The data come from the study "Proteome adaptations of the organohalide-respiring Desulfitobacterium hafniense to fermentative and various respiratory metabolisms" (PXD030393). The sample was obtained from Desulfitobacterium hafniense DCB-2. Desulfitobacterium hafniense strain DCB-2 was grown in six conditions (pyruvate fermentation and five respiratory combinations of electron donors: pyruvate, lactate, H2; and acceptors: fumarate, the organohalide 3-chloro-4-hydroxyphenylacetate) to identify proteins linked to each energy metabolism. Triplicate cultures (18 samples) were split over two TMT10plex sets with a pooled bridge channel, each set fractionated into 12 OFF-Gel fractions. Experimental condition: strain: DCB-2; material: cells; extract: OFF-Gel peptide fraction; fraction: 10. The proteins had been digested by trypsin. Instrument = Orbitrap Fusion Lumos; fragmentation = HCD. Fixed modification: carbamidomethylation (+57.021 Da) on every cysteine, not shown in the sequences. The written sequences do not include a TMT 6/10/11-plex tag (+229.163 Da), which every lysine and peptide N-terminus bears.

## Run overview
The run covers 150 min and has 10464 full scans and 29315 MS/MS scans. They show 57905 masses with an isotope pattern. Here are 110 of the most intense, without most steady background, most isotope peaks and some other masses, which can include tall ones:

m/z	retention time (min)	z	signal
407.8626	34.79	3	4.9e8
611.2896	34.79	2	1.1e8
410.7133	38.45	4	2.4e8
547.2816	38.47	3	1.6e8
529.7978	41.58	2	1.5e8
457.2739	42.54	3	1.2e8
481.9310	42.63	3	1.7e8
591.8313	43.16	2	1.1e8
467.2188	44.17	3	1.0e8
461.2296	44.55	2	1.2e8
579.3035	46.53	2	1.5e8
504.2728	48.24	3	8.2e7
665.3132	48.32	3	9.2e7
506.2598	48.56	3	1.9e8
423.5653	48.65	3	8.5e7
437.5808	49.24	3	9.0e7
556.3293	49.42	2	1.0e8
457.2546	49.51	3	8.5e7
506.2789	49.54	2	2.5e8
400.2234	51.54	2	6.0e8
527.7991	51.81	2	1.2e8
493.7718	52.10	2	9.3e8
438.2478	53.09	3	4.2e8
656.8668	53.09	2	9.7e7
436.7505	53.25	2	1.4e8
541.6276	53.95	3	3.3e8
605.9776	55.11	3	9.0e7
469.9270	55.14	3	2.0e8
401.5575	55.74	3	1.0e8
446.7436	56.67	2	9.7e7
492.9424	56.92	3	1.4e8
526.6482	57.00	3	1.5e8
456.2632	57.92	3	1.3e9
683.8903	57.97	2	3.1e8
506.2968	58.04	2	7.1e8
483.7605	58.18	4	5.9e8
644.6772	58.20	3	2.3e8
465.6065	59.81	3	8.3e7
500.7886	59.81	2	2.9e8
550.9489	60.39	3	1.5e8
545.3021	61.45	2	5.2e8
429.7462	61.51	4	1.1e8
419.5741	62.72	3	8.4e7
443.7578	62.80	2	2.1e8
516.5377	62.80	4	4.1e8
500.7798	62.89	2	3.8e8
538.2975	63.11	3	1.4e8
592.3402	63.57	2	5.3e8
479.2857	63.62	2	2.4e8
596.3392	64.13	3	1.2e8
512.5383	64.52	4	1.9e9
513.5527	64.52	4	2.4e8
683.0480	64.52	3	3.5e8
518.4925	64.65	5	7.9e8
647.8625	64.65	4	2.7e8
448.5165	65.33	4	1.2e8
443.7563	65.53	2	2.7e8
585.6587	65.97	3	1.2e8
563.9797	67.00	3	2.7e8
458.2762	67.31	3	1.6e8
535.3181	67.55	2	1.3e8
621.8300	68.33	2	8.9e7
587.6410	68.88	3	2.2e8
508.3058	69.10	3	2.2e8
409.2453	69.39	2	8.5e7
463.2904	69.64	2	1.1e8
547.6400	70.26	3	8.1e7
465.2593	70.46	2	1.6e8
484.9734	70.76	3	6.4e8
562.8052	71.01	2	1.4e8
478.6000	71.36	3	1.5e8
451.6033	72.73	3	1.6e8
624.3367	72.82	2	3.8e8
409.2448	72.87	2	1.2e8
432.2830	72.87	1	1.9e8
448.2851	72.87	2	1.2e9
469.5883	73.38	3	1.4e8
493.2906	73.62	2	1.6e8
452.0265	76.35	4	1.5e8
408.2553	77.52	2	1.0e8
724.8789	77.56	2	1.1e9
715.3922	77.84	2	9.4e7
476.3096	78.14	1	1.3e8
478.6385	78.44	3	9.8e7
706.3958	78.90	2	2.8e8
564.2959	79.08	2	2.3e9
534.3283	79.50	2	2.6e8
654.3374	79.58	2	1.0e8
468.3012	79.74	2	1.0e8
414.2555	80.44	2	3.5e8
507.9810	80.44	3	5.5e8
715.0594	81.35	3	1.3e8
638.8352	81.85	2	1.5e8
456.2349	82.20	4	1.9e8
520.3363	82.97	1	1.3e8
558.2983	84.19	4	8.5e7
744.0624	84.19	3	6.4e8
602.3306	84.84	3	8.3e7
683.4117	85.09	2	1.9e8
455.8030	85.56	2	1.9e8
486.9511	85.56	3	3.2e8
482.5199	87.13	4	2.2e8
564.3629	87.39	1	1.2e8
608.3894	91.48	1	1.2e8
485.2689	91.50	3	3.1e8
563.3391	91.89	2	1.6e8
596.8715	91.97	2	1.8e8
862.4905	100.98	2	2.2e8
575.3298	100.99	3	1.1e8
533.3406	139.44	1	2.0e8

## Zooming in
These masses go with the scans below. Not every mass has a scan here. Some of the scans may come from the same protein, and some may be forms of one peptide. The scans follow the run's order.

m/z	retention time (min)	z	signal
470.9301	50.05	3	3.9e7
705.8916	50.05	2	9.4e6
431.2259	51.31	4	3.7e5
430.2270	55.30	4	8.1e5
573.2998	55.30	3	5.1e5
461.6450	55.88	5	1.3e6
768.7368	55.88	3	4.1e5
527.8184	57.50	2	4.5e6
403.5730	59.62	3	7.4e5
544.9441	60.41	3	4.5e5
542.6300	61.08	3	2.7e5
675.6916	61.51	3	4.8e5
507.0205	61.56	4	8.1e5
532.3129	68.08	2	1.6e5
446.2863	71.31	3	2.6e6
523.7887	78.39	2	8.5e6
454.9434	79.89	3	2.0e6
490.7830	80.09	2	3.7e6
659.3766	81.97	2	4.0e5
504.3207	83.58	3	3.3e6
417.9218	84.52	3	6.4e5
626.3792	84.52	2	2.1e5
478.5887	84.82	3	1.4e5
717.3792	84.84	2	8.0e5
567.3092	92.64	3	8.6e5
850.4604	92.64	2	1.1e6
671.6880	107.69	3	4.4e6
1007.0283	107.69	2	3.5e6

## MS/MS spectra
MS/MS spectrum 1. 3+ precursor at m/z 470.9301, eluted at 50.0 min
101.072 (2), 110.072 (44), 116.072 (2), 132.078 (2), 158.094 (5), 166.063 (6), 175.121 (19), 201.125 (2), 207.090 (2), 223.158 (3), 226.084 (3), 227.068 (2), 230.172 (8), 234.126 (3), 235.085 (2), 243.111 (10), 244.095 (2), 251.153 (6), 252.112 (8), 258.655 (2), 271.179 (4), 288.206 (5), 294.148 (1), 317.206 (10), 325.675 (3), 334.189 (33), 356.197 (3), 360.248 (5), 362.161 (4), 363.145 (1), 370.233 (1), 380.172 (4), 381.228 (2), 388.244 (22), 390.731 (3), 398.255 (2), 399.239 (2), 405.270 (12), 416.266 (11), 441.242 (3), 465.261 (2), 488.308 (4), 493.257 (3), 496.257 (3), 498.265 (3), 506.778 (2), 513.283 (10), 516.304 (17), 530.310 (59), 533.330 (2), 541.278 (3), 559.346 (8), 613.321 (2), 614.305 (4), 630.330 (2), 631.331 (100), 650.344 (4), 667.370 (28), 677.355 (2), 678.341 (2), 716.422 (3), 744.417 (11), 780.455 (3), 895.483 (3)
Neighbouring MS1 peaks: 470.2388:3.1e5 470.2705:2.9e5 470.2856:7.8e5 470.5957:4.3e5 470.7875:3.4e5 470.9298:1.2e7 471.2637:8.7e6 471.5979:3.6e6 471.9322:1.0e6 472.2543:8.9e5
Peaks accounted for: y1 +R 175.12; y2 +I 288.21; y3 +Q 416.27; y4 +N 530.31; y5 +H 667.37; y5^2 334.19; y6 +I 780.46; y6^2 390.73; y7 +D 895.48; b1 +S 317.21; b2 +A 388.24; b3 +Q 516.30; b4 +D 631.33; b5 +I 744.42; b6^2 +H 441.24; b7^2 +N 498.27; y1-17 158.09; y2-17 271.18; y3-18 398.26; y3-17 399.24; y4-17 513.28; y5-17 650.34; y5-17^2 325.68; b2-18 370.23; b4-18 613.32; b4-17 614.31; a2 360.25; a3 488.31; a5 716.42; precursor-17^3 465.26; internal IH-28 223.16; internal NQ 243.11; internal QD 244.10; internal IH 251.15; internal HN 252.11; internal NQI 356.20; internal HNQ 380.17; internal IHNQ 493.26; imm Q 101.07; imm H 110.07; intact tag 230.17
Candidates:
- SAQDIHNQIR (99%)
Protein: Methionyl-tRNA formyltransferase (fmt, B8FS80)

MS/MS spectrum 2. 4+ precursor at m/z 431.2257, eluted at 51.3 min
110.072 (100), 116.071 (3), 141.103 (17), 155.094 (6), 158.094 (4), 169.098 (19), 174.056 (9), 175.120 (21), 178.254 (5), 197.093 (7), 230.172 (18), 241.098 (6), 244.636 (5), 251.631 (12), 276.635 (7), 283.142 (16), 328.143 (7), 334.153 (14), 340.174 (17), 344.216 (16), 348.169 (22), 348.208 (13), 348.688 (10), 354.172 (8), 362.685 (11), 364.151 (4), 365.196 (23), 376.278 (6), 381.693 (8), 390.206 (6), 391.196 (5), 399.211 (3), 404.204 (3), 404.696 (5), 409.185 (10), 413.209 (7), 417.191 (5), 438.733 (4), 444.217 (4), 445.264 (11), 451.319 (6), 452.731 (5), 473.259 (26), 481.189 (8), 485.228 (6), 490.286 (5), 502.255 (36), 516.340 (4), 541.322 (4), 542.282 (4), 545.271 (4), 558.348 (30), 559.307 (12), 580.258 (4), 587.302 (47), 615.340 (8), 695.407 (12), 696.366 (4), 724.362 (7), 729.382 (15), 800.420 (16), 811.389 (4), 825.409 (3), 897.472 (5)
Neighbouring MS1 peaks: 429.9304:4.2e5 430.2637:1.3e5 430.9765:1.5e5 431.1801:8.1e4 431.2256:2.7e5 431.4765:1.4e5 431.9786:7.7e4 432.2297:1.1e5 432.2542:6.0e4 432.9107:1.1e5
Peaks accounted for: y1 +R 175.12; y2 +W[Trp->Kynurenin] 365.20; y3 +H 502.26; y3^2 251.63; y4 +I 615.34; y5 +N 729.38; y6 +A 800.42; y7 +P 897.47; b1 +N 344.22; b2 +E 473.26; b3 +N 587.30; b4 +H 724.36; b4^2 362.69; b5 +T 825.41; b5^2 413.21; y1-17 158.09; y2-17 348.17; y3-17 485.23; b4-17^2 354.17; b5-18^2 404.20; b5-17^2 404.70; b6-18^2 452.73; b8-18^2 545.27; a2 445.26; a3 559.31; a4 696.37; internal PA-28 141.10; internal PA 169.10; internal PAN 283.14; internal HW[Trp->Kynurenin] 328.14; imm H 110.07; intact tag 230.17
Candidates:
- NENHTPANIHW[Trp->Kynurenin]R (90%)
Protein: 4Fe-4S ferredoxin iron-sulfur binding domain protein (Dhaf_2349, B8FTE6)

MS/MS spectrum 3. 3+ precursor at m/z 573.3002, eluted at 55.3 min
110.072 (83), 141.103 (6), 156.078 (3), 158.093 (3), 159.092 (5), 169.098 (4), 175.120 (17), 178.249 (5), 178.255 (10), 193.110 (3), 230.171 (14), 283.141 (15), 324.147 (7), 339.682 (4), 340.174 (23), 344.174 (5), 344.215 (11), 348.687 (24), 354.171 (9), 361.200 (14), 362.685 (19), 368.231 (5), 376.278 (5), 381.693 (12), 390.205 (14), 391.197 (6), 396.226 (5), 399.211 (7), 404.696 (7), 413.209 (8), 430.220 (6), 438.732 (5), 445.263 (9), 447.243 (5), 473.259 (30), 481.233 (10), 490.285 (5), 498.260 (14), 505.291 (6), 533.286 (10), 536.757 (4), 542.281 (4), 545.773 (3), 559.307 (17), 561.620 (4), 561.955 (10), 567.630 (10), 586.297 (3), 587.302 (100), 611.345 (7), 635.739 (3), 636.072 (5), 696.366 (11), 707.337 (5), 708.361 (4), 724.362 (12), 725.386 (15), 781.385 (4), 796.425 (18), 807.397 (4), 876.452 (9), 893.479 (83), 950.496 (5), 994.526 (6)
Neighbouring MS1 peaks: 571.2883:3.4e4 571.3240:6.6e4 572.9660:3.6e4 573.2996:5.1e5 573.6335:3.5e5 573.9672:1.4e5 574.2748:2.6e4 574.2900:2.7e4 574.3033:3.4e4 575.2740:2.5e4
Compared with scan 2, this peptide measures about 3.99 Da lighter. Shared peaks include scan 2's b1, b2, b3, b4, b4^2, b5^2 and y1. Shifted by that mass: that scan's y2 to 361.20, y3 to 498.26, y4 to 611.35, y5 to 725.39, y6 to 796.43.
Peaks accounted for: y1 +R 175.12; y2 +W 361.20; y3 +H 498.26; y4 +I 611.35; y5 +N 725.39; y6 +A 796.43; y7 +P 893.48; y7^2 447.24; y8 +T 994.53; b1 +N 344.22; b2 +E 473.26; b3 +N 587.30; b4 +H 724.36; b4^2 362.69; b5^2 +T 413.21; y1-17 158.09; y2-17 344.17; y3-17 481.23; y5-17 708.36; y6-17^2 390.21; y7-17 876.45; y7-17^2 438.73; b4-17 707.34; b4-17^2 354.17; b5-18 807.40; b5-17^2 404.70; a2 445.26; a3 559.31; a4 696.37; internal PA-28 141.10; internal PA 169.10; internal PAN 283.14; internal HW 324.15; internal PANI 396.23; internal PANIH 533.29; imm H 110.07; imm W 159.09; intact tag 230.17
Candidates:
- NENHTPANIHWR (99%)
Protein: 4Fe-4S ferredoxin iron-sulfur binding domain protein (Dhaf_2349, B8FTE6)

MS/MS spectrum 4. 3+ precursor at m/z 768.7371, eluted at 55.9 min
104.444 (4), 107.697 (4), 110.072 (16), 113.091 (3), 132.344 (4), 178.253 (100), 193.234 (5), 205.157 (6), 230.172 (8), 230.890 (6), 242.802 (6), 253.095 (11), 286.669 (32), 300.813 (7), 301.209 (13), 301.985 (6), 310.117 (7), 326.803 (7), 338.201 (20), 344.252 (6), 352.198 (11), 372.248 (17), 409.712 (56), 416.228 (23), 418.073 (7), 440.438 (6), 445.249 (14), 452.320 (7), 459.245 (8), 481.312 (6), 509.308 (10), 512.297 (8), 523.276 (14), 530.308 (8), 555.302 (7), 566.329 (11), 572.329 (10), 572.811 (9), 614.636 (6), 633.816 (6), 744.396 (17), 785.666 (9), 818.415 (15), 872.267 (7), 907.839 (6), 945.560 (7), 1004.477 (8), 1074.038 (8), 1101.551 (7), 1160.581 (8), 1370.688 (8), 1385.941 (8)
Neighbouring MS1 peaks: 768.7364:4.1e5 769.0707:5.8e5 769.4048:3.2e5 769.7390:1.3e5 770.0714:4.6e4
Peaks accounted for: y4 416.23; y5 +R 572.33; y5^2 286.67; y10 1160.58; b1 +A 301.21; b2 +A 372.25; b3 +H 509.31; b4 +G 566.33; b5^2 +H 352.20; b6 +D 818.42; b6^2 409.71; b7^2 +V 459.25; b9^2 +AG 523.28; b10^2 +V 572.81; y5-17 555.30; y13-17 1370.69; a2 344.25; a3 481.31; internal HD 253.10; internal GHD 310.12; imm H 110.07; intact tag 230.17
Candidates:
- AAHGHDVAGVFTQPDRPSGR (99%)
Protein: Methionyl-tRNA formyltransferase (fmt, B8FS80)

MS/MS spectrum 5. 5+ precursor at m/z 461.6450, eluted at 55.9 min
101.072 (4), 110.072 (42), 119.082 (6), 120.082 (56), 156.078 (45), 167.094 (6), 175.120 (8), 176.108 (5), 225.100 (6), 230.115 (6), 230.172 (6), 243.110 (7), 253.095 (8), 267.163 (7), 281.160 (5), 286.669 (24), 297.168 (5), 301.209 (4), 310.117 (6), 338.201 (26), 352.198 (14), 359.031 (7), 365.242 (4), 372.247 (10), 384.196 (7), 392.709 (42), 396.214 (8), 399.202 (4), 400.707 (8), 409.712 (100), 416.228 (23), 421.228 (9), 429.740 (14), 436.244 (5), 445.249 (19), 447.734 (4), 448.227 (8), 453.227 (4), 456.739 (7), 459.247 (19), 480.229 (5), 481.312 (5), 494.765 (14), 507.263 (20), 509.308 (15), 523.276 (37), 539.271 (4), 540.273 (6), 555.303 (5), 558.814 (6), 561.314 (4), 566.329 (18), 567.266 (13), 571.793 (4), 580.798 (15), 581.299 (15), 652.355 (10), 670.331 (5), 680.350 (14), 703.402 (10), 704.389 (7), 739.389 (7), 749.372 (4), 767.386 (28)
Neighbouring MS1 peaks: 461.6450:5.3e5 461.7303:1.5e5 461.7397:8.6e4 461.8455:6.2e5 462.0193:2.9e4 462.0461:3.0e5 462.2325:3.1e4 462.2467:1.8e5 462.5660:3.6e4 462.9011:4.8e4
The same neutral mass as scan 4, at another charge and at about the same time. Shared peaks include that scan's b3, b4, b5^2, b6^2, b7^2, b9^2, y4 and y5^2.
Peaks accounted for: y1 +R 175.12; y4 +PSG 416.23; y5^2 +R 286.67; y7^2 +PD 392.71; y8^2 +Q 456.74; y9^2 +T 507.26; y10^2 +F 580.80; b1 +A 301.21; b2 +A 372.25; b3 +H 509.31; b4 +G 566.33; b5^2 +H 352.20; b6^2 +D 409.71; b7^2 +V 459.25; b8^2 +A 494.77; b9^2 +G 523.28; y4-17 399.20; y5-17 555.30; y6-17 670.33; y7-17 767.39; y7-17^2 384.20; y8-18^2 447.73; y8-17^2 448.23; y10-18^2 571.79; b6-18^2 400.71; a3 481.31; internal HD-28 225.10; internal TQ 230.12; internal HD 253.10; internal GHD 310.12; imm Q 101.07; imm H 110.07; imm F 120.08; intact tag 230.17; y10^2 M+1 581.30
Candidates:
- AAHGHDVAGVFTQPDRPSGR (99%)
Protein: Methionyl-tRNA formyltransferase (fmt, B8FS80)

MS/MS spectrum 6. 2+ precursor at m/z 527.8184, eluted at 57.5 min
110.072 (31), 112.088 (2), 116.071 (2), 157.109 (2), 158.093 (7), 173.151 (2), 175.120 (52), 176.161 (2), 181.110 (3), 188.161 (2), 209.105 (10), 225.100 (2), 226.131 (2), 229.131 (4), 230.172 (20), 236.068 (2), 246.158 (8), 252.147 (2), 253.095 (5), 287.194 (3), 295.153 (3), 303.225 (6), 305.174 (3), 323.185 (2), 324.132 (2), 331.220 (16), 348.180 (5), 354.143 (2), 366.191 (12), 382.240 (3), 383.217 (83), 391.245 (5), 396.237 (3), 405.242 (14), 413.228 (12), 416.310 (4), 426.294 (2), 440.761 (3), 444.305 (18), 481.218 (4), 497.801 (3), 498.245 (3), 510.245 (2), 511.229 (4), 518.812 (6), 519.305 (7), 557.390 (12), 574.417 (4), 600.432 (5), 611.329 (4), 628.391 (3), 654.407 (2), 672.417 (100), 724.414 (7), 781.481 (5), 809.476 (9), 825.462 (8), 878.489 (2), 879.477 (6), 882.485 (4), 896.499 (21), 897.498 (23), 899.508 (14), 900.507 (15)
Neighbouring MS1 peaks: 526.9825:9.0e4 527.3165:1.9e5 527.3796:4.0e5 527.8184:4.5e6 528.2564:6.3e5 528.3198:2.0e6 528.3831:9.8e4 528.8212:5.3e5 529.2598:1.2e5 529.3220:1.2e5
Peaks accounted for: y1 +R 175.12; y2 +A 246.16; y3 +H 383.22; y4 +D 498.25; y5 +L 611.33; y6 +L 724.41; b1 +T 331.22; b2 +L 444.31; b3 +L 557.39; b4 +D 672.42; b5 +H 809.48; b5^2 405.24; b6^2 +A 440.76; y1-18 157.11; y1-17 158.09; y2-17 229.13; y3-17 366.19; y4-17 481.22; b2-18 426.29; b4-18 654.41; b5-18^2 396.24; a1 303.23; a2 416.31; a5 781.48; precursor-18^2 518.81; precursor-17^2 519.31; internal HA-28 181.11; internal HA 209.11; internal DH-28 225.10; internal DH 253.10; internal DHA 324.13; imm H 110.07; imm R-17 112.09; intact tag 230.17
Candidates:
- TLLDHAR (99%)
Protein: Flagellar biosynthesis protein FlhA (flhA, B8FTQ1)

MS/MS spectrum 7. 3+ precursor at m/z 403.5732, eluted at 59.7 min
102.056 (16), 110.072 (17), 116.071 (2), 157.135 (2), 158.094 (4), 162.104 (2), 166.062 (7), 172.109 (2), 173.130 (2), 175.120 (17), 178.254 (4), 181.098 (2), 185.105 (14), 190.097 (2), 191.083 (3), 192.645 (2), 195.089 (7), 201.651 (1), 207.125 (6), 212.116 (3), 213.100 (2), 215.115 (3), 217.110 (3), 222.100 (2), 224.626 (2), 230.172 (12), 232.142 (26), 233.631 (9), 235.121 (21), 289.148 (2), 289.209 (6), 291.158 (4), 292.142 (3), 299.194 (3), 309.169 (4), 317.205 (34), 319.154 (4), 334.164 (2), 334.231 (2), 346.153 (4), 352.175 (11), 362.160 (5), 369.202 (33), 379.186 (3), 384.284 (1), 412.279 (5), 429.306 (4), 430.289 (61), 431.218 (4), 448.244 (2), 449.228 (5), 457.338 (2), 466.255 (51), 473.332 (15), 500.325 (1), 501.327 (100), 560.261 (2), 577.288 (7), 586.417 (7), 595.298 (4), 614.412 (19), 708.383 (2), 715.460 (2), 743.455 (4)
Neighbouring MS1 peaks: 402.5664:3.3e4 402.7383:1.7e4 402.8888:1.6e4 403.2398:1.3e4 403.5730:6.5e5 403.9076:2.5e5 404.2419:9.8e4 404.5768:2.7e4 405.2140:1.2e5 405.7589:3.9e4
Peaks accounted for: y1 +R 175.12; y2 +G 232.14; y3 +H 369.20; y3^2 185.11; y4 +P 466.26; y4^2 233.63; y5 +E 595.30; y6 +L 708.38; b1 +S 317.21; b2 +I 430.29; b3 +A 501.33; b4 +L 614.41; b5 +E 743.46; y1-17 158.09; y2-17 215.12; y3-17 352.18; y4-18 448.24; y4-17 449.23; y5-18 577.29; y5-18^2 289.15; b2-18 412.28; a1 289.21; a3 473.33; a4 586.42; a5 715.46; internal HG 195.09; internal PH-28 207.13; internal PH 235.12; internal PHG 292.14; imm E 102.06; imm H 110.07; intact tag 230.17
Candidates:
- SIALEPHGR (99%)
Protein: Polyketide cyclase / dehydrase and lipid transport (Dhaf_2935, B8FYN5)

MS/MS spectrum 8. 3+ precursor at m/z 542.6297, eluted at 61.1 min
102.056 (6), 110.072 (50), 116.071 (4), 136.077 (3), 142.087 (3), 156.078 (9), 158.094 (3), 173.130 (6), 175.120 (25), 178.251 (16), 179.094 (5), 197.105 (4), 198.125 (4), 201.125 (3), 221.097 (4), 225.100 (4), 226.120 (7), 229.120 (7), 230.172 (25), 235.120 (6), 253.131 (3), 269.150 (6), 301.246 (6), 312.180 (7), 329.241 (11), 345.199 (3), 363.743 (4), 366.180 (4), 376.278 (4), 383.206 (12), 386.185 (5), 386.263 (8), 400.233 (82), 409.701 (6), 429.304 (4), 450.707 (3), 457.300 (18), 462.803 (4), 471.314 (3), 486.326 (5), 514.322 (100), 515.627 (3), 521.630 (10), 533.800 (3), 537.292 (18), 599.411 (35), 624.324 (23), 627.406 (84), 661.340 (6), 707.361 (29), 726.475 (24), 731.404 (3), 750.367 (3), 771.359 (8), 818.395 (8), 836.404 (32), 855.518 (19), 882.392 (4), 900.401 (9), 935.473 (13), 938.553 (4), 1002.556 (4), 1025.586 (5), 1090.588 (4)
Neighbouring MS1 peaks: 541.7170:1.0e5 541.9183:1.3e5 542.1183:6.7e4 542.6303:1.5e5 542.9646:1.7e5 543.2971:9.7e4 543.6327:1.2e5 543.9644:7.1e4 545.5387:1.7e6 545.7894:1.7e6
Peaks accounted for: y1 +R 175.12; y3 +PQ 400.23; y4 +H 537.29; y4^2 269.15; y5 +S 624.32; y6 +M[Oxidation] 771.36; y6^2 386.19; y7 +E 900.40; y7^2 450.71; b1 +V 329.24; b2 +G 386.26; b3 +A 457.30; b4 +G 514.32; b5 +I 627.41; b6 +V 726.48; b7 +E 855.52; b8 +M[Oxidation] 1002.56; y1-17 158.09; y3-17 383.21; y6-64 707.36; y7-64 836.40; y7-18 882.39; y8-64 935.47; b8-64 938.55; b9-64 1025.59; a1 301.25; a3 429.30; a4 486.33; a5 599.41; internal SH-28 197.11; internal PQ-28 198.13; internal VE-28 201.13; internal SH 225.10; internal PQ 226.12; internal VE 229.12; internal HP 235.12; imm E 102.06; imm H 110.07; intact tag 230.17
Candidates:
- VGAGIVEM[Oxidation]SHPQR (99%)
Protein: Chorismate binding-like protein (Dhaf_3962, B8FSV9)

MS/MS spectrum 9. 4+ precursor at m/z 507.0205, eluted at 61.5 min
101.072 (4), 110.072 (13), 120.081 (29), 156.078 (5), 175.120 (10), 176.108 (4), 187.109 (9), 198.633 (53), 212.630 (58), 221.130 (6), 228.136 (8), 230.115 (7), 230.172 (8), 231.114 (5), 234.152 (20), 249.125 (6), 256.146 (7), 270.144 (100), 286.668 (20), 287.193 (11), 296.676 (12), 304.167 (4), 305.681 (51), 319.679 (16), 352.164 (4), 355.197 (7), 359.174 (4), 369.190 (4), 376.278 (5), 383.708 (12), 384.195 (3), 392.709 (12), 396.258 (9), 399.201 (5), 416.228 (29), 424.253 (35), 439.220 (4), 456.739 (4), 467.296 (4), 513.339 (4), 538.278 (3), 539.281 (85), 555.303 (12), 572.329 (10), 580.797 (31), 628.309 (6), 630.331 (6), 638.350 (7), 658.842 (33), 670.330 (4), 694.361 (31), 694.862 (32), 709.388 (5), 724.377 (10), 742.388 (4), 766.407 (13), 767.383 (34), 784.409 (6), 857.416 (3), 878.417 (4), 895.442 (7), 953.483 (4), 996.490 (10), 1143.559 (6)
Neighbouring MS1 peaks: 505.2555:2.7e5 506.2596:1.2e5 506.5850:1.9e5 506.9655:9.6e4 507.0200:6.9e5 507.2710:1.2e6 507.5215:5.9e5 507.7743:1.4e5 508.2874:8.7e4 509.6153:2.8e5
Against scan 5, the neutral mass is about 279.14 Da lighter. The peaks in common include scan 5's y1, y4, y5^2, y7^2, y8^2 and y10^2. Moved by the same mass, divided by the ion's charge: that scan's b4 to 287.19 (b1 here), b5^2 to 212.63 (b2^2 here), b6^2 to 270.14 (b3^2 here), b7^2 to 319.68 (b4^2 here), b8^2 to 355.20 (b5^2 here).
Peaks accounted for: y1 +R 175.12; y4 +PSG 416.23; y5 +R 572.33; y5^2 286.67; y7 +PD 784.41; y7^2 392.71; y8^2 +Q 456.74; y10^2 +FT 580.80; y11^2 +V 630.33; y12^2 +G 658.84; y13^2 +A 694.36; b1 +G 287.19; b2 +H 424.25; b2^2 212.63; b3 +D 539.28; b3^2 270.14; b4 +V 638.35; b4^2 319.68; b5 +A 709.39; b5^2 355.20; b6 +G 766.41; b6^2 383.71; y4-17 399.20; y5-17 555.30; y6-17 670.33; y7-17 767.38; y7-17^2 384.20; y8-17 895.44; y9-17 996.49; y10-17 1143.56; a2 396.26; internal FT-28 221.13; internal VAG 228.14; internal TQ 230.12; internal FT-18 231.11; internal FT 249.13; internal GVF 304.17; internal HDV 352.16; internal PDR 369.19; imm Q 101.07; imm H 110.07; imm F 120.08; intact tag 230.17; y13^2 M+1 694.86
Candidates:
- GHDVAGVFTQPDRPSGR (99%)
Protein: Methionyl-tRNA formyltransferase (fmt, B8FS80)

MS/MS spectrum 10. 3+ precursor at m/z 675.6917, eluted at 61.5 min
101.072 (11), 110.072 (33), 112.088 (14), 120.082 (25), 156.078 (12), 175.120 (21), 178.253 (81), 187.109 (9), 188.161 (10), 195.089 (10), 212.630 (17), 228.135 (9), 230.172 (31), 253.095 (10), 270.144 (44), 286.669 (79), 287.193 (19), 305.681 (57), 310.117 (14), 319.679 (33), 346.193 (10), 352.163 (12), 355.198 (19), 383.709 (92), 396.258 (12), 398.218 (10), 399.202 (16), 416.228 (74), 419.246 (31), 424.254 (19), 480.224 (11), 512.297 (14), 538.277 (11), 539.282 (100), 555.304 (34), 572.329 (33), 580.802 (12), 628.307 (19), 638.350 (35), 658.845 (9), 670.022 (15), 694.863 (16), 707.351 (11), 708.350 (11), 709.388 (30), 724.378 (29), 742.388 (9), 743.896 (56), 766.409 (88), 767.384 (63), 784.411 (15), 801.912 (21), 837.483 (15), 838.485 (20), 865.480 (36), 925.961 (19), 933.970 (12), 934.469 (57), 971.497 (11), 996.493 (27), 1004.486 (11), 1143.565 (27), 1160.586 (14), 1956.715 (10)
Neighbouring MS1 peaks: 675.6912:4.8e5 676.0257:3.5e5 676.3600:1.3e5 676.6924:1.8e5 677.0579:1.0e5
Same neutral mass as scan 9, in a different charge state and at about the same time. Recurring here: scan 9's b6^2, y1, y4, y5, y5^2, y7, y10^2 and y12^2.
Peaks accounted for: y1 +R 175.12; y4 +PSG 416.23; y5 +R 572.33; y5^2 286.67; y7 +PD 784.41; y10 +FTQ 1160.59; y10^2 580.80; y12^2 +GV 658.85; y14^2 +VA 743.90; b1 +G 287.19; b2 +H 424.25; b2^2 212.63; b3 +D 539.28; b3^2 270.14; b4 +V 638.35; b4^2 319.68; b5 +A 709.39; b5^2 355.20; b6 +G 766.41; b6^2 383.71; b7 +V 865.48; y4-18 398.22; y4-17 399.20; y5-17 555.30; y7-17 767.38; y9-17 996.49; y10-17 1143.57; b5-18^2 346.19; a2 396.26; a7 837.48; precursor-17^3 670.02; internal VAG 228.14; internal HD 253.10; internal HDV 352.16; imm Q 101.07; imm H 110.07; imm R-17 112.09; imm F 120.08; intact tag 230.17
Candidates:
- GHDVAGVFTQPDRPSGR (99%)
Protein: Methionyl-tRNA formyltransferase (fmt, B8FS80)

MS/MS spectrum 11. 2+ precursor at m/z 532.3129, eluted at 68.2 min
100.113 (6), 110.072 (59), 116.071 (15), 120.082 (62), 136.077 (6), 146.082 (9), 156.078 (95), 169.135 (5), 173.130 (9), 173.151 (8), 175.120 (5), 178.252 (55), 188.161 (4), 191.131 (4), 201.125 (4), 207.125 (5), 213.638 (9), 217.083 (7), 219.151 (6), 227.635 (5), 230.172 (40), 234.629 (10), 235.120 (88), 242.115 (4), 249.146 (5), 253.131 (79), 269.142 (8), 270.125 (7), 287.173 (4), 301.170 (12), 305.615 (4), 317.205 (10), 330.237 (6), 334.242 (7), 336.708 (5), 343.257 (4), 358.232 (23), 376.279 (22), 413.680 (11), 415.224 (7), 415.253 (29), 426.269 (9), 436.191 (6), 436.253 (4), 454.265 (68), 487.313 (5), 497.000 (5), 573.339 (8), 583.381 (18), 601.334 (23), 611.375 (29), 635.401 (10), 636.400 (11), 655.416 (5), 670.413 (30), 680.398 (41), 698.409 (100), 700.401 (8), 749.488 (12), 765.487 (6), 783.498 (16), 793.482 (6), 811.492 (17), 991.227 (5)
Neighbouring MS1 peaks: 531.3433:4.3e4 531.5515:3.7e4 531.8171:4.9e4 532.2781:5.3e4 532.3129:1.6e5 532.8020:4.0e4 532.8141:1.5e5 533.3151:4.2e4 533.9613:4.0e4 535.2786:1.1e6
Peaks accounted for: y1 +H 156.08; y2 +P 253.13; b1 +Q 358.23; b2 +G 415.25; b4 +PV 611.38; b5 +S 698.41; b6 +I 811.49; y2-18 235.12; b5-18 680.40; b6-18 793.48; a1 330.24; a4 583.38; a5 670.41; a6 783.50; internal SI-28 173.13; internal SI 201.13; imm H 110.07; intact tag 230.17
Candidates:
- QGPVSIPH (99%)
Protein: Sigma54 specific transcriptional regulator, Fis family (Dhaf_1014, B8FYI7)

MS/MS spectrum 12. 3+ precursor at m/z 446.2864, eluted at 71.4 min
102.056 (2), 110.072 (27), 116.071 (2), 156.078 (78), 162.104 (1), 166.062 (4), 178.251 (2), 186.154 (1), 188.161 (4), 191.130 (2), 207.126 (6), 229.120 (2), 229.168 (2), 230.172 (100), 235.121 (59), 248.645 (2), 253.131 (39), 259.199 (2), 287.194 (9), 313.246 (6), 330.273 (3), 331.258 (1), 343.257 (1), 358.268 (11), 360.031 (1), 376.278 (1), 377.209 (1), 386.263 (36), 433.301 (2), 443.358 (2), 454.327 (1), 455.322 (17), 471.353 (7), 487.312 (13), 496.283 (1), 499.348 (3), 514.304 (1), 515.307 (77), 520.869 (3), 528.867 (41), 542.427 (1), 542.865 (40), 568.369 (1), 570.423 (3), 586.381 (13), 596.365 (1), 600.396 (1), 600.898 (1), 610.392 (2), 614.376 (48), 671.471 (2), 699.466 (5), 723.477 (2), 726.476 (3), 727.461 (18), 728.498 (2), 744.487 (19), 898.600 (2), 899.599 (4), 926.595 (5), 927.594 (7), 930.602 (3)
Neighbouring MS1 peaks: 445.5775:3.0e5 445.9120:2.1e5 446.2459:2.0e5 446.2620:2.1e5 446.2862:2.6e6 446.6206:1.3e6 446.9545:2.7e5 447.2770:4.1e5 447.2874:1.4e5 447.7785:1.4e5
Peaks accounted for: y1 +H 156.08; y2 +P 253.13; y3 +K 610.39; y4 +L 723.48; b1 +G 287.19; b2 +V 386.26; b3 +E 515.31; b4 +V 614.38; b5 +L 727.46; b6^2 +K 542.87; y2-18 235.12; b4-18 596.37; a1 259.20; a2 358.27; a3 487.31; a4 586.38; a5 699.47; internal VE 229.12; internal LK-28 443.36; internal KP 455.32; internal LK 471.35; internal VLK 570.42; imm E 102.06; imm H 110.07; intact tag 230.17
Candidates:
- GVEVLKPH (99%)
Protein: Cobalamin B12-binding domain protein (Dhaf_1107, B8FZU3)

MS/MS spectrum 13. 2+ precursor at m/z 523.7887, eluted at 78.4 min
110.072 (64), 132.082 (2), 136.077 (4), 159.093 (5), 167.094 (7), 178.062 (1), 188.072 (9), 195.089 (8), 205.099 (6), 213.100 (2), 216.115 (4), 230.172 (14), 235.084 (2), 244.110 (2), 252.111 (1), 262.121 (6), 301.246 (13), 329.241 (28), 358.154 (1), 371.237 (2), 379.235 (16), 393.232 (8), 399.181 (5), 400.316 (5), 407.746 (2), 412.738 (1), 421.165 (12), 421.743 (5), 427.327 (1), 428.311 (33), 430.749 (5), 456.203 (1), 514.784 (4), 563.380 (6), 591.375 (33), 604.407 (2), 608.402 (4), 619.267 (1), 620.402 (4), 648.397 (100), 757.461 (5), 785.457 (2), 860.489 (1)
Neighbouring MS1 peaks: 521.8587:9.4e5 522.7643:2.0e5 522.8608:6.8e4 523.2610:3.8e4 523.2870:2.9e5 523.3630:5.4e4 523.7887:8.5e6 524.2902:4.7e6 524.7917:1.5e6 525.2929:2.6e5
Peaks accounted for: y1 +W 205.10; y2 +G 262.12; y3 +H 399.18; y4 +G 456.20; y5 +Y 619.27; b1 +V 329.24; b2 +V 428.31; b3 +Y 591.38; b4 +G 648.40; b5 +H 785.46; b5^2 393.23; b6^2 +G 421.74; y2-18 244.11; b6-18^2 412.74; a1 301.25; a2 400.32; a3 563.38; a4 620.40; a5 757.46; precursor-18^2 514.78; internal GH-28 167.09; internal GH 195.09; internal GHG 252.11; internal YGH 358.15; imm H 110.07; imm Y 136.08; imm W 159.09; intact tag 230.17
Candidates:
- VVYGHGW (99%)
Protein: Methionine--tRNA ligase (metG, B8FY31)

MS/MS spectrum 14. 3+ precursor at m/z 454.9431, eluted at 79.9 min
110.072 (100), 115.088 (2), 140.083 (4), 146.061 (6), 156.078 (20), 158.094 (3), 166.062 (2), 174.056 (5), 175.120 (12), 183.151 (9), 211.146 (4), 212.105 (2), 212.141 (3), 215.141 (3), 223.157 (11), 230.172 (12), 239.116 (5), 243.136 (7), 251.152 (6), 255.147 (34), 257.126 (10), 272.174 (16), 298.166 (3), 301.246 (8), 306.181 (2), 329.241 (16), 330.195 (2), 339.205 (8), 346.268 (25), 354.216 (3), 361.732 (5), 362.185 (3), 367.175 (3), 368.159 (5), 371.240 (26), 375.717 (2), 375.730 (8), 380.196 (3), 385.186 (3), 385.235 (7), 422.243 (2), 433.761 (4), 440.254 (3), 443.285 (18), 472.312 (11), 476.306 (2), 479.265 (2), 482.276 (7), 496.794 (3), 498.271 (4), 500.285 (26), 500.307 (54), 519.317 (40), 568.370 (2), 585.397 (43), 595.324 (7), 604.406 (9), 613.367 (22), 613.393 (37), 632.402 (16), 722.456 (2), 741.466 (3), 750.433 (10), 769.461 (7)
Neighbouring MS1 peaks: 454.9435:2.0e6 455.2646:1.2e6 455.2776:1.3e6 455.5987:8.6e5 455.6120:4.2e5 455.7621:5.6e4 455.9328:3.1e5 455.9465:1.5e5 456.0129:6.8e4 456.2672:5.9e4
Peaks accounted for: y1 +R 175.12; y2 +P 272.17; y3 +V 371.24; y4 +E 500.29; y5 +I 613.37; y6 +H 750.43; y6^2 375.72; b1 +V 329.24; b2 +N 443.29; b3 +G 500.31; b4 +L 613.39; b5^2 +H 375.73; b7^2 +IE 496.79; y1-17 158.09; y2-17 255.15; y3-17 354.22; y4-18 482.28; a1 301.25; a3 472.31; a4 585.40; internal IE-28 215.14; internal LH-28 223.16; internal IE 243.14; internal LH 251.15; internal HIE-18 362.19; internal HIE 380.20; internal HIEV 479.27; imm H 110.07; intact tag 230.17
Candidates:
- VNGLHIEVPR (99%)
Protein: Aminotransferase class IV (Dhaf_4442, B8FVP5)

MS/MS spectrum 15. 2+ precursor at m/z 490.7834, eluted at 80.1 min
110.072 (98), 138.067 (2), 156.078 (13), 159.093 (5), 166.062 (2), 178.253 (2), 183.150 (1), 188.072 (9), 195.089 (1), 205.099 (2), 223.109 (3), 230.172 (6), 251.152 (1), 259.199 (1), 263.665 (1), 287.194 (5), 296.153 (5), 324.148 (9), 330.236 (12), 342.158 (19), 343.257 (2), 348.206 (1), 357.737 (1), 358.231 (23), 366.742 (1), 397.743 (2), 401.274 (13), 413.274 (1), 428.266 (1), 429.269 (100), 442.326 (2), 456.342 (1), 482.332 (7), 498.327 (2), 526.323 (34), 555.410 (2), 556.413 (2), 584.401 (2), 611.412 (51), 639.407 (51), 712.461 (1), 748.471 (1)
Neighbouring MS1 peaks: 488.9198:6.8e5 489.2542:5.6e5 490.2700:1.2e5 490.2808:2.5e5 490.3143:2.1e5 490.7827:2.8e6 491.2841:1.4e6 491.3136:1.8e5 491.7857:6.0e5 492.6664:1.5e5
Peaks accounted for: y1 +W 205.10; y2 +H 342.16; b1 +G 287.19; b2 +A 358.23; b3 +A 429.27; b4 +P 526.32; b5 +I 639.41; y2-18 324.15; a1 259.20; a2 330.24; a3 401.27; a4 498.33; a5 611.41; internal IH 251.15; internal PIH 348.21; imm H 110.07; imm W 159.09; intact tag 230.17
Candidates:
- GAAPIHW (98%)
Protein: Methionyl-tRNA formyltransferase (fmt, B8FS80)

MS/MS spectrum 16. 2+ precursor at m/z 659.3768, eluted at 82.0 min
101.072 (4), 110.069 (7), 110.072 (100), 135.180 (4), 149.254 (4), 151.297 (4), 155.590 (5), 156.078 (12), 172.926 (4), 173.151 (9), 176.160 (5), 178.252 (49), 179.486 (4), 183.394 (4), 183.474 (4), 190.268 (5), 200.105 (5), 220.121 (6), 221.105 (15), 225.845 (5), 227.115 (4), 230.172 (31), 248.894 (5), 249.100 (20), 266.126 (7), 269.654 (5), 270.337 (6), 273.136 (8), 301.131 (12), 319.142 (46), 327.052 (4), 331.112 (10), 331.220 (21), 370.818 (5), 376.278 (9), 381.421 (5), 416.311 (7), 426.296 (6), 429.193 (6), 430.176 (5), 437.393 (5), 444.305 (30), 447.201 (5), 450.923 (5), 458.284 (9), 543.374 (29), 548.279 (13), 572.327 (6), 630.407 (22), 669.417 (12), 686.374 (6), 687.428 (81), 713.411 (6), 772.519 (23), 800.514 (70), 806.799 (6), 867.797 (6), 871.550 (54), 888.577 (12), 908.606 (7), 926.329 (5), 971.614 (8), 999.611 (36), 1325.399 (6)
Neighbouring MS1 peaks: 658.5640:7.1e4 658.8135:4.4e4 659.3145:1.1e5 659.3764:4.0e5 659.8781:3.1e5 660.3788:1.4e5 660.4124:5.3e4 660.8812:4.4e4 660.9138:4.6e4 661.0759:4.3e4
Peaks accounted for: y2 +HY 319.14; y3 +Q 447.20; b1 +T 331.22; b2 +I 444.31; b3 +V 543.37; b4 +S 630.41; b5 +G 687.43; b6 +I 800.51; b7 +A 871.55; b8 +Q 999.61; y2-18 301.13; y3-18 429.19; y3-17 430.18; b2-18 426.30; b5-18 669.42; a2 416.31; a6 772.52; a8 971.61; internal AQ 200.11; internal QH 266.13; imm Q 101.07; imm H 110.07; intact tag 230.17
Candidates:
- TIVSGIAQHY (99%)
Protein: Methionine--tRNA ligase (metG, B8FY31)

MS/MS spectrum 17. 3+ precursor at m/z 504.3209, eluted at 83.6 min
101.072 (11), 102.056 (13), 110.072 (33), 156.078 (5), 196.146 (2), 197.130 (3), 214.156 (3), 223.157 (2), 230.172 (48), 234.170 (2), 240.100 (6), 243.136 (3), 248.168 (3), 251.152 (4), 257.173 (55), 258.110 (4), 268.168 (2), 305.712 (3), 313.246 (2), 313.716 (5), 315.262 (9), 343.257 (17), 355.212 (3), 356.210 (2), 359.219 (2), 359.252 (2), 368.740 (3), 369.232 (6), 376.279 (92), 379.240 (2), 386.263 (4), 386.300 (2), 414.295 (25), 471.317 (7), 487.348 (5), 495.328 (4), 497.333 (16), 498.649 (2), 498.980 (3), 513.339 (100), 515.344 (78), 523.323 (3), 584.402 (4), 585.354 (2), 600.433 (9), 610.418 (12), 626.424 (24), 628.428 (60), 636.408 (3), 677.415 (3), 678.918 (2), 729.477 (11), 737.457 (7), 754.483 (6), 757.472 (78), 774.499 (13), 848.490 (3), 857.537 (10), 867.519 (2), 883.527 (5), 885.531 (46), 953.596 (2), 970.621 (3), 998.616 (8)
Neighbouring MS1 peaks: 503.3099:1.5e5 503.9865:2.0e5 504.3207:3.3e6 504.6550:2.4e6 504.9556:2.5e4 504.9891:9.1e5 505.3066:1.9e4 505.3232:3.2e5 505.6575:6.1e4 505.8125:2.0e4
Peaks accounted for: y1 +K 376.28; y2 +H 513.34; y2^2 257.17; y3 +L 626.42; y3^2 313.72; y4 +Q 754.48; y5 +E 883.53; b1 +I 343.26; b2 +A 414.30; b3 +T 515.34; b4 +L 628.43; b5 +E 757.47; b6 +Q 885.53; b7 +L 998.62; y1-17 359.25; y2-18 495.33; y4-17 737.46; y4-17^2 369.23; b3-18 497.33; b4-18 610.42; b6-18 867.52; a1 315.26; a2 386.30; a3 487.35; a4 600.43; a5 729.48; a6 857.54; a7 970.62; precursor-17^3 498.65; internal LH-28 223.16; internal EQ-18 240.10; internal LE 243.14; internal LH 251.15; internal EQ 258.11; imm Q 101.07; imm E 102.06; imm H 110.07; intact tag 230.17; precursor-17^3 M+1 498.98
Candidates:
- IATLEQLHK (99%)
Protein: Methionyl-tRNA formyltransferase (fmt, B8FS80)

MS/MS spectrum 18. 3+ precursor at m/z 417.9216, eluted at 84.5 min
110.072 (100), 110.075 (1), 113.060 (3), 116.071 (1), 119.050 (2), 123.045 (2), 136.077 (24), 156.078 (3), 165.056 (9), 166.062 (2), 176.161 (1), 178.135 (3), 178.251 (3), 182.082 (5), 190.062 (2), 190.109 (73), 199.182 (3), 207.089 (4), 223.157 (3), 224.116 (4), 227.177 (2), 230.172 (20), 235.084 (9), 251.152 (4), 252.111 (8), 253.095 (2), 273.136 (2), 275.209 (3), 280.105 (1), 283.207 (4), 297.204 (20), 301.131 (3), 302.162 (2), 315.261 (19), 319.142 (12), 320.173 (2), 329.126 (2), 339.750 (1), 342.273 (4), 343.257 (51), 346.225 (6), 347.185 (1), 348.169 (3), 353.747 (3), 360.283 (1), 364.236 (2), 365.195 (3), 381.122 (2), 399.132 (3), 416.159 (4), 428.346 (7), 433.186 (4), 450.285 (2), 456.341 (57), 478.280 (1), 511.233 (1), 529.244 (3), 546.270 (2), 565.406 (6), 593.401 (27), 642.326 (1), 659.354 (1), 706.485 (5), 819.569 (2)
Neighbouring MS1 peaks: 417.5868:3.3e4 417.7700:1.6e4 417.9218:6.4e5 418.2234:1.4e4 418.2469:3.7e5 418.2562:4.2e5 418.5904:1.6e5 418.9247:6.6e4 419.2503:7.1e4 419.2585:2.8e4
Peaks accounted for: y1 +Y 182.08; y2 +H 319.14; y3 +N 433.19; y4 +I 546.27; y5 +L 659.35; b1 +I 343.26; b2 +I 456.34; b3 +H 593.40; b3^2 297.20; b4 +L 706.49; b4^2 353.75; b5 +I 819.57; y2-18 301.13; y3-17 416.16; y4-17 529.24; y5-17 642.33; a1 315.26; a2 428.35; a3 565.41; internal LI-28 199.18; internal IH-28 223.16; internal NH-28 224.12; internal LI 227.18; internal IH 251.15; internal NH 252.11; internal IHL 364.24; internal INH 365.20; internal HLIN 478.28; imm H 110.07; imm Y 136.08; intact tag 230.17
Candidates:
- IIHLINHY (99%)
Protein: histidine kinase (Dhaf_4625, B8FXM5)

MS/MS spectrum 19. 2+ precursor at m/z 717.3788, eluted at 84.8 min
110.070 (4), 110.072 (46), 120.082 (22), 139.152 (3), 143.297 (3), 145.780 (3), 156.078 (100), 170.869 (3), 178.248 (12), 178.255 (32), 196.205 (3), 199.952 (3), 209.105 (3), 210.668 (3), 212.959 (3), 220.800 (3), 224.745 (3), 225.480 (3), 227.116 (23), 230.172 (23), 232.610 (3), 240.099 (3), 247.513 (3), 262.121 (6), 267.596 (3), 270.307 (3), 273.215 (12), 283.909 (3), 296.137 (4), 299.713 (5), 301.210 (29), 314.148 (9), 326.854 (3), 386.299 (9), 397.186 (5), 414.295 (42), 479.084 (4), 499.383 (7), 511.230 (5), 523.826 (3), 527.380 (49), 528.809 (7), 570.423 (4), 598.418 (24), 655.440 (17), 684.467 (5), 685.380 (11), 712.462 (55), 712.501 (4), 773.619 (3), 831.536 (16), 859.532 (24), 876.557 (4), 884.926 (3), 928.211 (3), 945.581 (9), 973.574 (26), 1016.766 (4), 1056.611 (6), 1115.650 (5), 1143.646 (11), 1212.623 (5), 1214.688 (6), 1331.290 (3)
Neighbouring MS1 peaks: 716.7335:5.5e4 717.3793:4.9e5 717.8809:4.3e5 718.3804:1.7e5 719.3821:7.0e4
Peaks accounted for: y1 +H 156.08; y2 +A 227.12; y3 +S 314.15; b1 +A 301.21; b2 +L 414.30; b3 +L 527.38; b4 +A 598.42; b5 +G 655.44; b6 +G 712.46; b7 +F 859.53; b8 +N 973.57; y2-18 209.11; y3-18 296.14; y4-64 397.19; y5-64 511.23; b9-64 1056.61; b10-64 1143.65; b11-64 1214.69; a1 273.22; a2 386.30; a3 499.38; a4 570.42; a6 684.47; a7 831.54; a8 945.58; precursor-64^2 685.38; internal FN 262.12; imm H 110.07; imm F 120.08; intact tag 230.17
Candidates:
- ALLAGGFNM[Oxidation]SAH (99%)
Protein: Carbamoyl phosphate synthase large chain (carB, B8FT10)

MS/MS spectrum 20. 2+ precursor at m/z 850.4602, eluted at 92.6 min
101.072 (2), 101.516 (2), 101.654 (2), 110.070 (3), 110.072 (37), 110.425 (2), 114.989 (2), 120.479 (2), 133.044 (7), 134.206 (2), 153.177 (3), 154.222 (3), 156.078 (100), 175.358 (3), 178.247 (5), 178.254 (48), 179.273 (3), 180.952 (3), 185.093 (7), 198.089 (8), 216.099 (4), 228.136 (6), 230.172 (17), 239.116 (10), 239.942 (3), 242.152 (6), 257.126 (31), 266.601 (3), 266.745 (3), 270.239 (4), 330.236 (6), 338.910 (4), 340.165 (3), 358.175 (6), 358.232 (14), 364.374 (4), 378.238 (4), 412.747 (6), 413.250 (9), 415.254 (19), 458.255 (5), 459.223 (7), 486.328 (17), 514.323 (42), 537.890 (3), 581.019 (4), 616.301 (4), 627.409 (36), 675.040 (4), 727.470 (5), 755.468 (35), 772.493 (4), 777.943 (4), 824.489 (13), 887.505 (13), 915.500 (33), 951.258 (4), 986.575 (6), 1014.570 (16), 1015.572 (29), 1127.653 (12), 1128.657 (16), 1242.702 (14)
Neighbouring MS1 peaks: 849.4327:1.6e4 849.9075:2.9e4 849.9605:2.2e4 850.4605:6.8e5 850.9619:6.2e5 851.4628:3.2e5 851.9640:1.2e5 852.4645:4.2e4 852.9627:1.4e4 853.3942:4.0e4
Peaks accounted for: y1 +H 156.08; y2 +T 257.13; y3 +T 358.18; y4 +T 459.22; b1 +Q 358.23; b2 +G 415.25; b3 +V 514.32; b4 +I 627.41; b5 +Q 755.47; b6 +C 915.50; b7 +V 1014.57; b8 +L 1127.65; y2-18 239.12; y3-18 340.17; a1 330.24; a3 486.33; a5 727.47; a6 887.51; a7 986.58; internal NT-18 198.09; internal NT 216.10; internal LN 228.14; internal IQ 242.15; imm Q 101.07; imm H 110.07; imm C(cam) 133.04; intact tag 230.17; b8 M+1 1128.66
Candidates:
- QGVIQCVLNTTTH (99%)
Protein: Carbamoyl phosphate synthase large chain (carB, B8FT10)

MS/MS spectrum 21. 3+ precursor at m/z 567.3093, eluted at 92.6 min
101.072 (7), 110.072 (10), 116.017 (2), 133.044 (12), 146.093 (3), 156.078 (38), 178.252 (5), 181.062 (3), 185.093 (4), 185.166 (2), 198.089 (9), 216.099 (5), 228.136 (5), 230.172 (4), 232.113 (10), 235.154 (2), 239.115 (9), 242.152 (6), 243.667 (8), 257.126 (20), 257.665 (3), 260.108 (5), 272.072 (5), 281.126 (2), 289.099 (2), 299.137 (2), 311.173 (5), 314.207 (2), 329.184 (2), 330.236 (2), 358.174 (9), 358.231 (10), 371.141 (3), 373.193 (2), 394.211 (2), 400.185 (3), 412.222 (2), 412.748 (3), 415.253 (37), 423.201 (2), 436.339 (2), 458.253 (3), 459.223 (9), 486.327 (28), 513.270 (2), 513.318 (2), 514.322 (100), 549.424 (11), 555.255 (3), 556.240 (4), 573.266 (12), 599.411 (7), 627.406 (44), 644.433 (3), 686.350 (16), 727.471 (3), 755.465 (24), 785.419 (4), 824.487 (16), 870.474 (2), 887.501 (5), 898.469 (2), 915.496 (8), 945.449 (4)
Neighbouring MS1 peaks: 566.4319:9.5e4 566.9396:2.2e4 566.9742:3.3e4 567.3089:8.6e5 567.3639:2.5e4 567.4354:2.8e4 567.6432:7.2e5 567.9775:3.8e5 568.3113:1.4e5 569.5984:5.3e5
Same neutral mass as scan 20, in a different charge state and at about the same time. The peaks in common include scan 20's b3, b4, b5, b6, y1, y2, y3 and y4.
Peaks accounted for: y1 +H 156.08; y2 +T 257.13; y3 +T 358.17; y4 +T 459.22; y5 +N 573.27; y6 +L 686.35; y7 +V 785.42; y8 +C 945.45; b1 +Q 358.23; b2 +G 415.25; b3 +V 514.32; b4 +I 627.41; b5 +Q 755.47; b6 +C 915.50; y2-18 239.12; y5-18 555.26; y5-17 556.24; b6-17 898.47; a1 330.24; a3 486.33; a4 599.41; a5 727.47; a6 887.50; internal NT-18 198.09; internal NT 216.10; internal LN 228.14; internal CV-28 232.11; internal IQ 242.15; internal CV 260.11; internal QC 289.10; internal LNT-18 311.17; internal LNT 329.18; internal CVL 373.19; imm Q 101.07; imm H 110.07; imm C(cam) 133.04; intact tag 230.17
Candidates:
- QGVIQCVLNTTTH (99%)
Protein: Carbamoyl phosphate synthase large chain (carB, B8FT10)

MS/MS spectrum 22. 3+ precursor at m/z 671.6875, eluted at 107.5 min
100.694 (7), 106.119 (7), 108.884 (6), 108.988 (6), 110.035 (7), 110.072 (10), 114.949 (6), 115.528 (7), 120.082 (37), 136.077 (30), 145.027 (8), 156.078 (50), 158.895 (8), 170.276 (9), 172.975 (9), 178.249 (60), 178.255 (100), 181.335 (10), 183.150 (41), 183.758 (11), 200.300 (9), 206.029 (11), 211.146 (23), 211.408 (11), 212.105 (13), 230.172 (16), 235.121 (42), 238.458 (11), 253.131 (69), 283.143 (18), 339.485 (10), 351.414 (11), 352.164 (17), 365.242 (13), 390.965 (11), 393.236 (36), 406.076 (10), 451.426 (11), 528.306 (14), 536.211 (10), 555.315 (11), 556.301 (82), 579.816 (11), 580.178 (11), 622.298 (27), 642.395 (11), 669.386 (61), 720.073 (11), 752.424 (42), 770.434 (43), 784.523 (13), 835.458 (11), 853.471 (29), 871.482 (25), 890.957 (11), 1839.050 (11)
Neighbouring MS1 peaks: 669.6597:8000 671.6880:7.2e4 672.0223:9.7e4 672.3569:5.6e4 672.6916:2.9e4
Peaks accounted for: y1 +H 156.08; y2 +P 253.13; y6 622.30; b1 +Y 393.24; b2 +Y 556.30; b3 +I 669.39; b4 +T 770.43; b5 +T 871.48; y2-18 235.12; b4-18 752.42; b5-18 853.47; a1 365.24; a2 528.31; internal PI-28 183.15; internal PI 211.15; internal PN 212.11; internal PNA 283.14; imm H 110.07; imm F 120.08; imm Y 136.08; intact tag 230.17
Candidates:
- YYITTPIFYPNASPH (99%)
Protein: Methionine--tRNA ligase (metG, B8FY31)

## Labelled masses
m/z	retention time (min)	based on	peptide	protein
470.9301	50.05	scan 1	SAQDIHNQIR	fmt
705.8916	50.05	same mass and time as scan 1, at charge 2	SAQDIHNQIR	fmt
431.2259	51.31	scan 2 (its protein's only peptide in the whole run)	NENHTPANIHW[Trp->Kynurenin]R	4Fe-4S ferredoxin iron-sulfur binding domain protein (B8FTE6) (rests on one peptide)
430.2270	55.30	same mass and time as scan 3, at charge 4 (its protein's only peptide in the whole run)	NENHTPANIHWR	4Fe-4S ferredoxin iron-sulfur binding domain protein (B8FTE6) (rests on one peptide)
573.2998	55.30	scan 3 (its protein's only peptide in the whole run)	NENHTPANIHWR	4Fe-4S ferredoxin iron-sulfur binding domain protein (B8FTE6) (rests on one peptide)
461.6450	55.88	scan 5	AAHGHDVAGVFTQPDRPSGR	fmt
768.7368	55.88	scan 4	AAHGHDVAGVFTQPDRPSGR	fmt
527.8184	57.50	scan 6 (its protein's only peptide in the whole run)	TLLDHAR	flhA (rests on one peptide)
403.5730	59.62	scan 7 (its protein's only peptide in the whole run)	SIALEPHGR	Polyketide cyclase / dehydrase and lipid transport (B8FYN5) (rests on one peptide)
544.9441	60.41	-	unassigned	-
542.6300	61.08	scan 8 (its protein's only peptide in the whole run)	VGAGIVEM[Oxidation]SHPQR	Chorismate binding-like protein (B8FSV9) (rests on one peptide)
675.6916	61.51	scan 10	GHDVAGVFTQPDRPSGR	fmt
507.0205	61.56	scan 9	GHDVAGVFTQPDRPSGR	fmt
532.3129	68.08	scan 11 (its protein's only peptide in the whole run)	QGPVSIPH	Sigma54 specific transcriptional regulator, Fis family (B8FYI7) (rests on one peptide)
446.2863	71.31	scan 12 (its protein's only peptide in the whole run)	GVEVLKPH	Cobalamin B12-binding domain protein (B8FZU3) (rests on one peptide)
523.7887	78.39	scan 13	VVYGHGW	metG
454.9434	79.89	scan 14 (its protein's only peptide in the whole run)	VNGLHIEVPR	Aminotransferase class IV (B8FVP5) (rests on one peptide)
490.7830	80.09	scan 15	GAAPIHW	fmt
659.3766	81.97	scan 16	TIVSGIAQHY	metG
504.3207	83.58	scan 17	IATLEQLHK	fmt
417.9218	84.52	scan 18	IIHLINHY	histidine kinase (B8FXM5)
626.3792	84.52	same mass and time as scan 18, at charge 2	IIHLINHY	histidine kinase (B8FXM5)
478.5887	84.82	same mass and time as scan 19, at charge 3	ALLAGGFNM[Oxidation]SAH	carB
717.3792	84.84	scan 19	ALLAGGFNM[Oxidation]SAH	carB
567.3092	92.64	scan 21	QGVIQCVLNTTTH	carB
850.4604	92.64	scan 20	QGVIQCVLNTTTH	carB
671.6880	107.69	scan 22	YYITTPIFYPNASPH	metG
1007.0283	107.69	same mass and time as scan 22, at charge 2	YYITTPIFYPNASPH	metG

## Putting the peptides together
- Scans 1, 4, 5, 9, 10, 15 and 17: 5 peptides of Methionyl-tRNA formyltransferase (fmt, B8FS80). These scans cover residues 20-39, 116-122, 177-185 and 215-224 of its 320 residues.
- Scans 13, 16 and 22: 3 peptides of Methionine--tRNA ligase (metG, B8FY31). These scans cover residues 3-17, 281-287 and 583-592 of its 647 residues.
- Scans 19, 20 and 21: 2 peptides of Carbamoyl phosphate synthase large chain (carB, B8FT10). These scans cover residues 930-941 and 1006-1018 of its 1065 residues.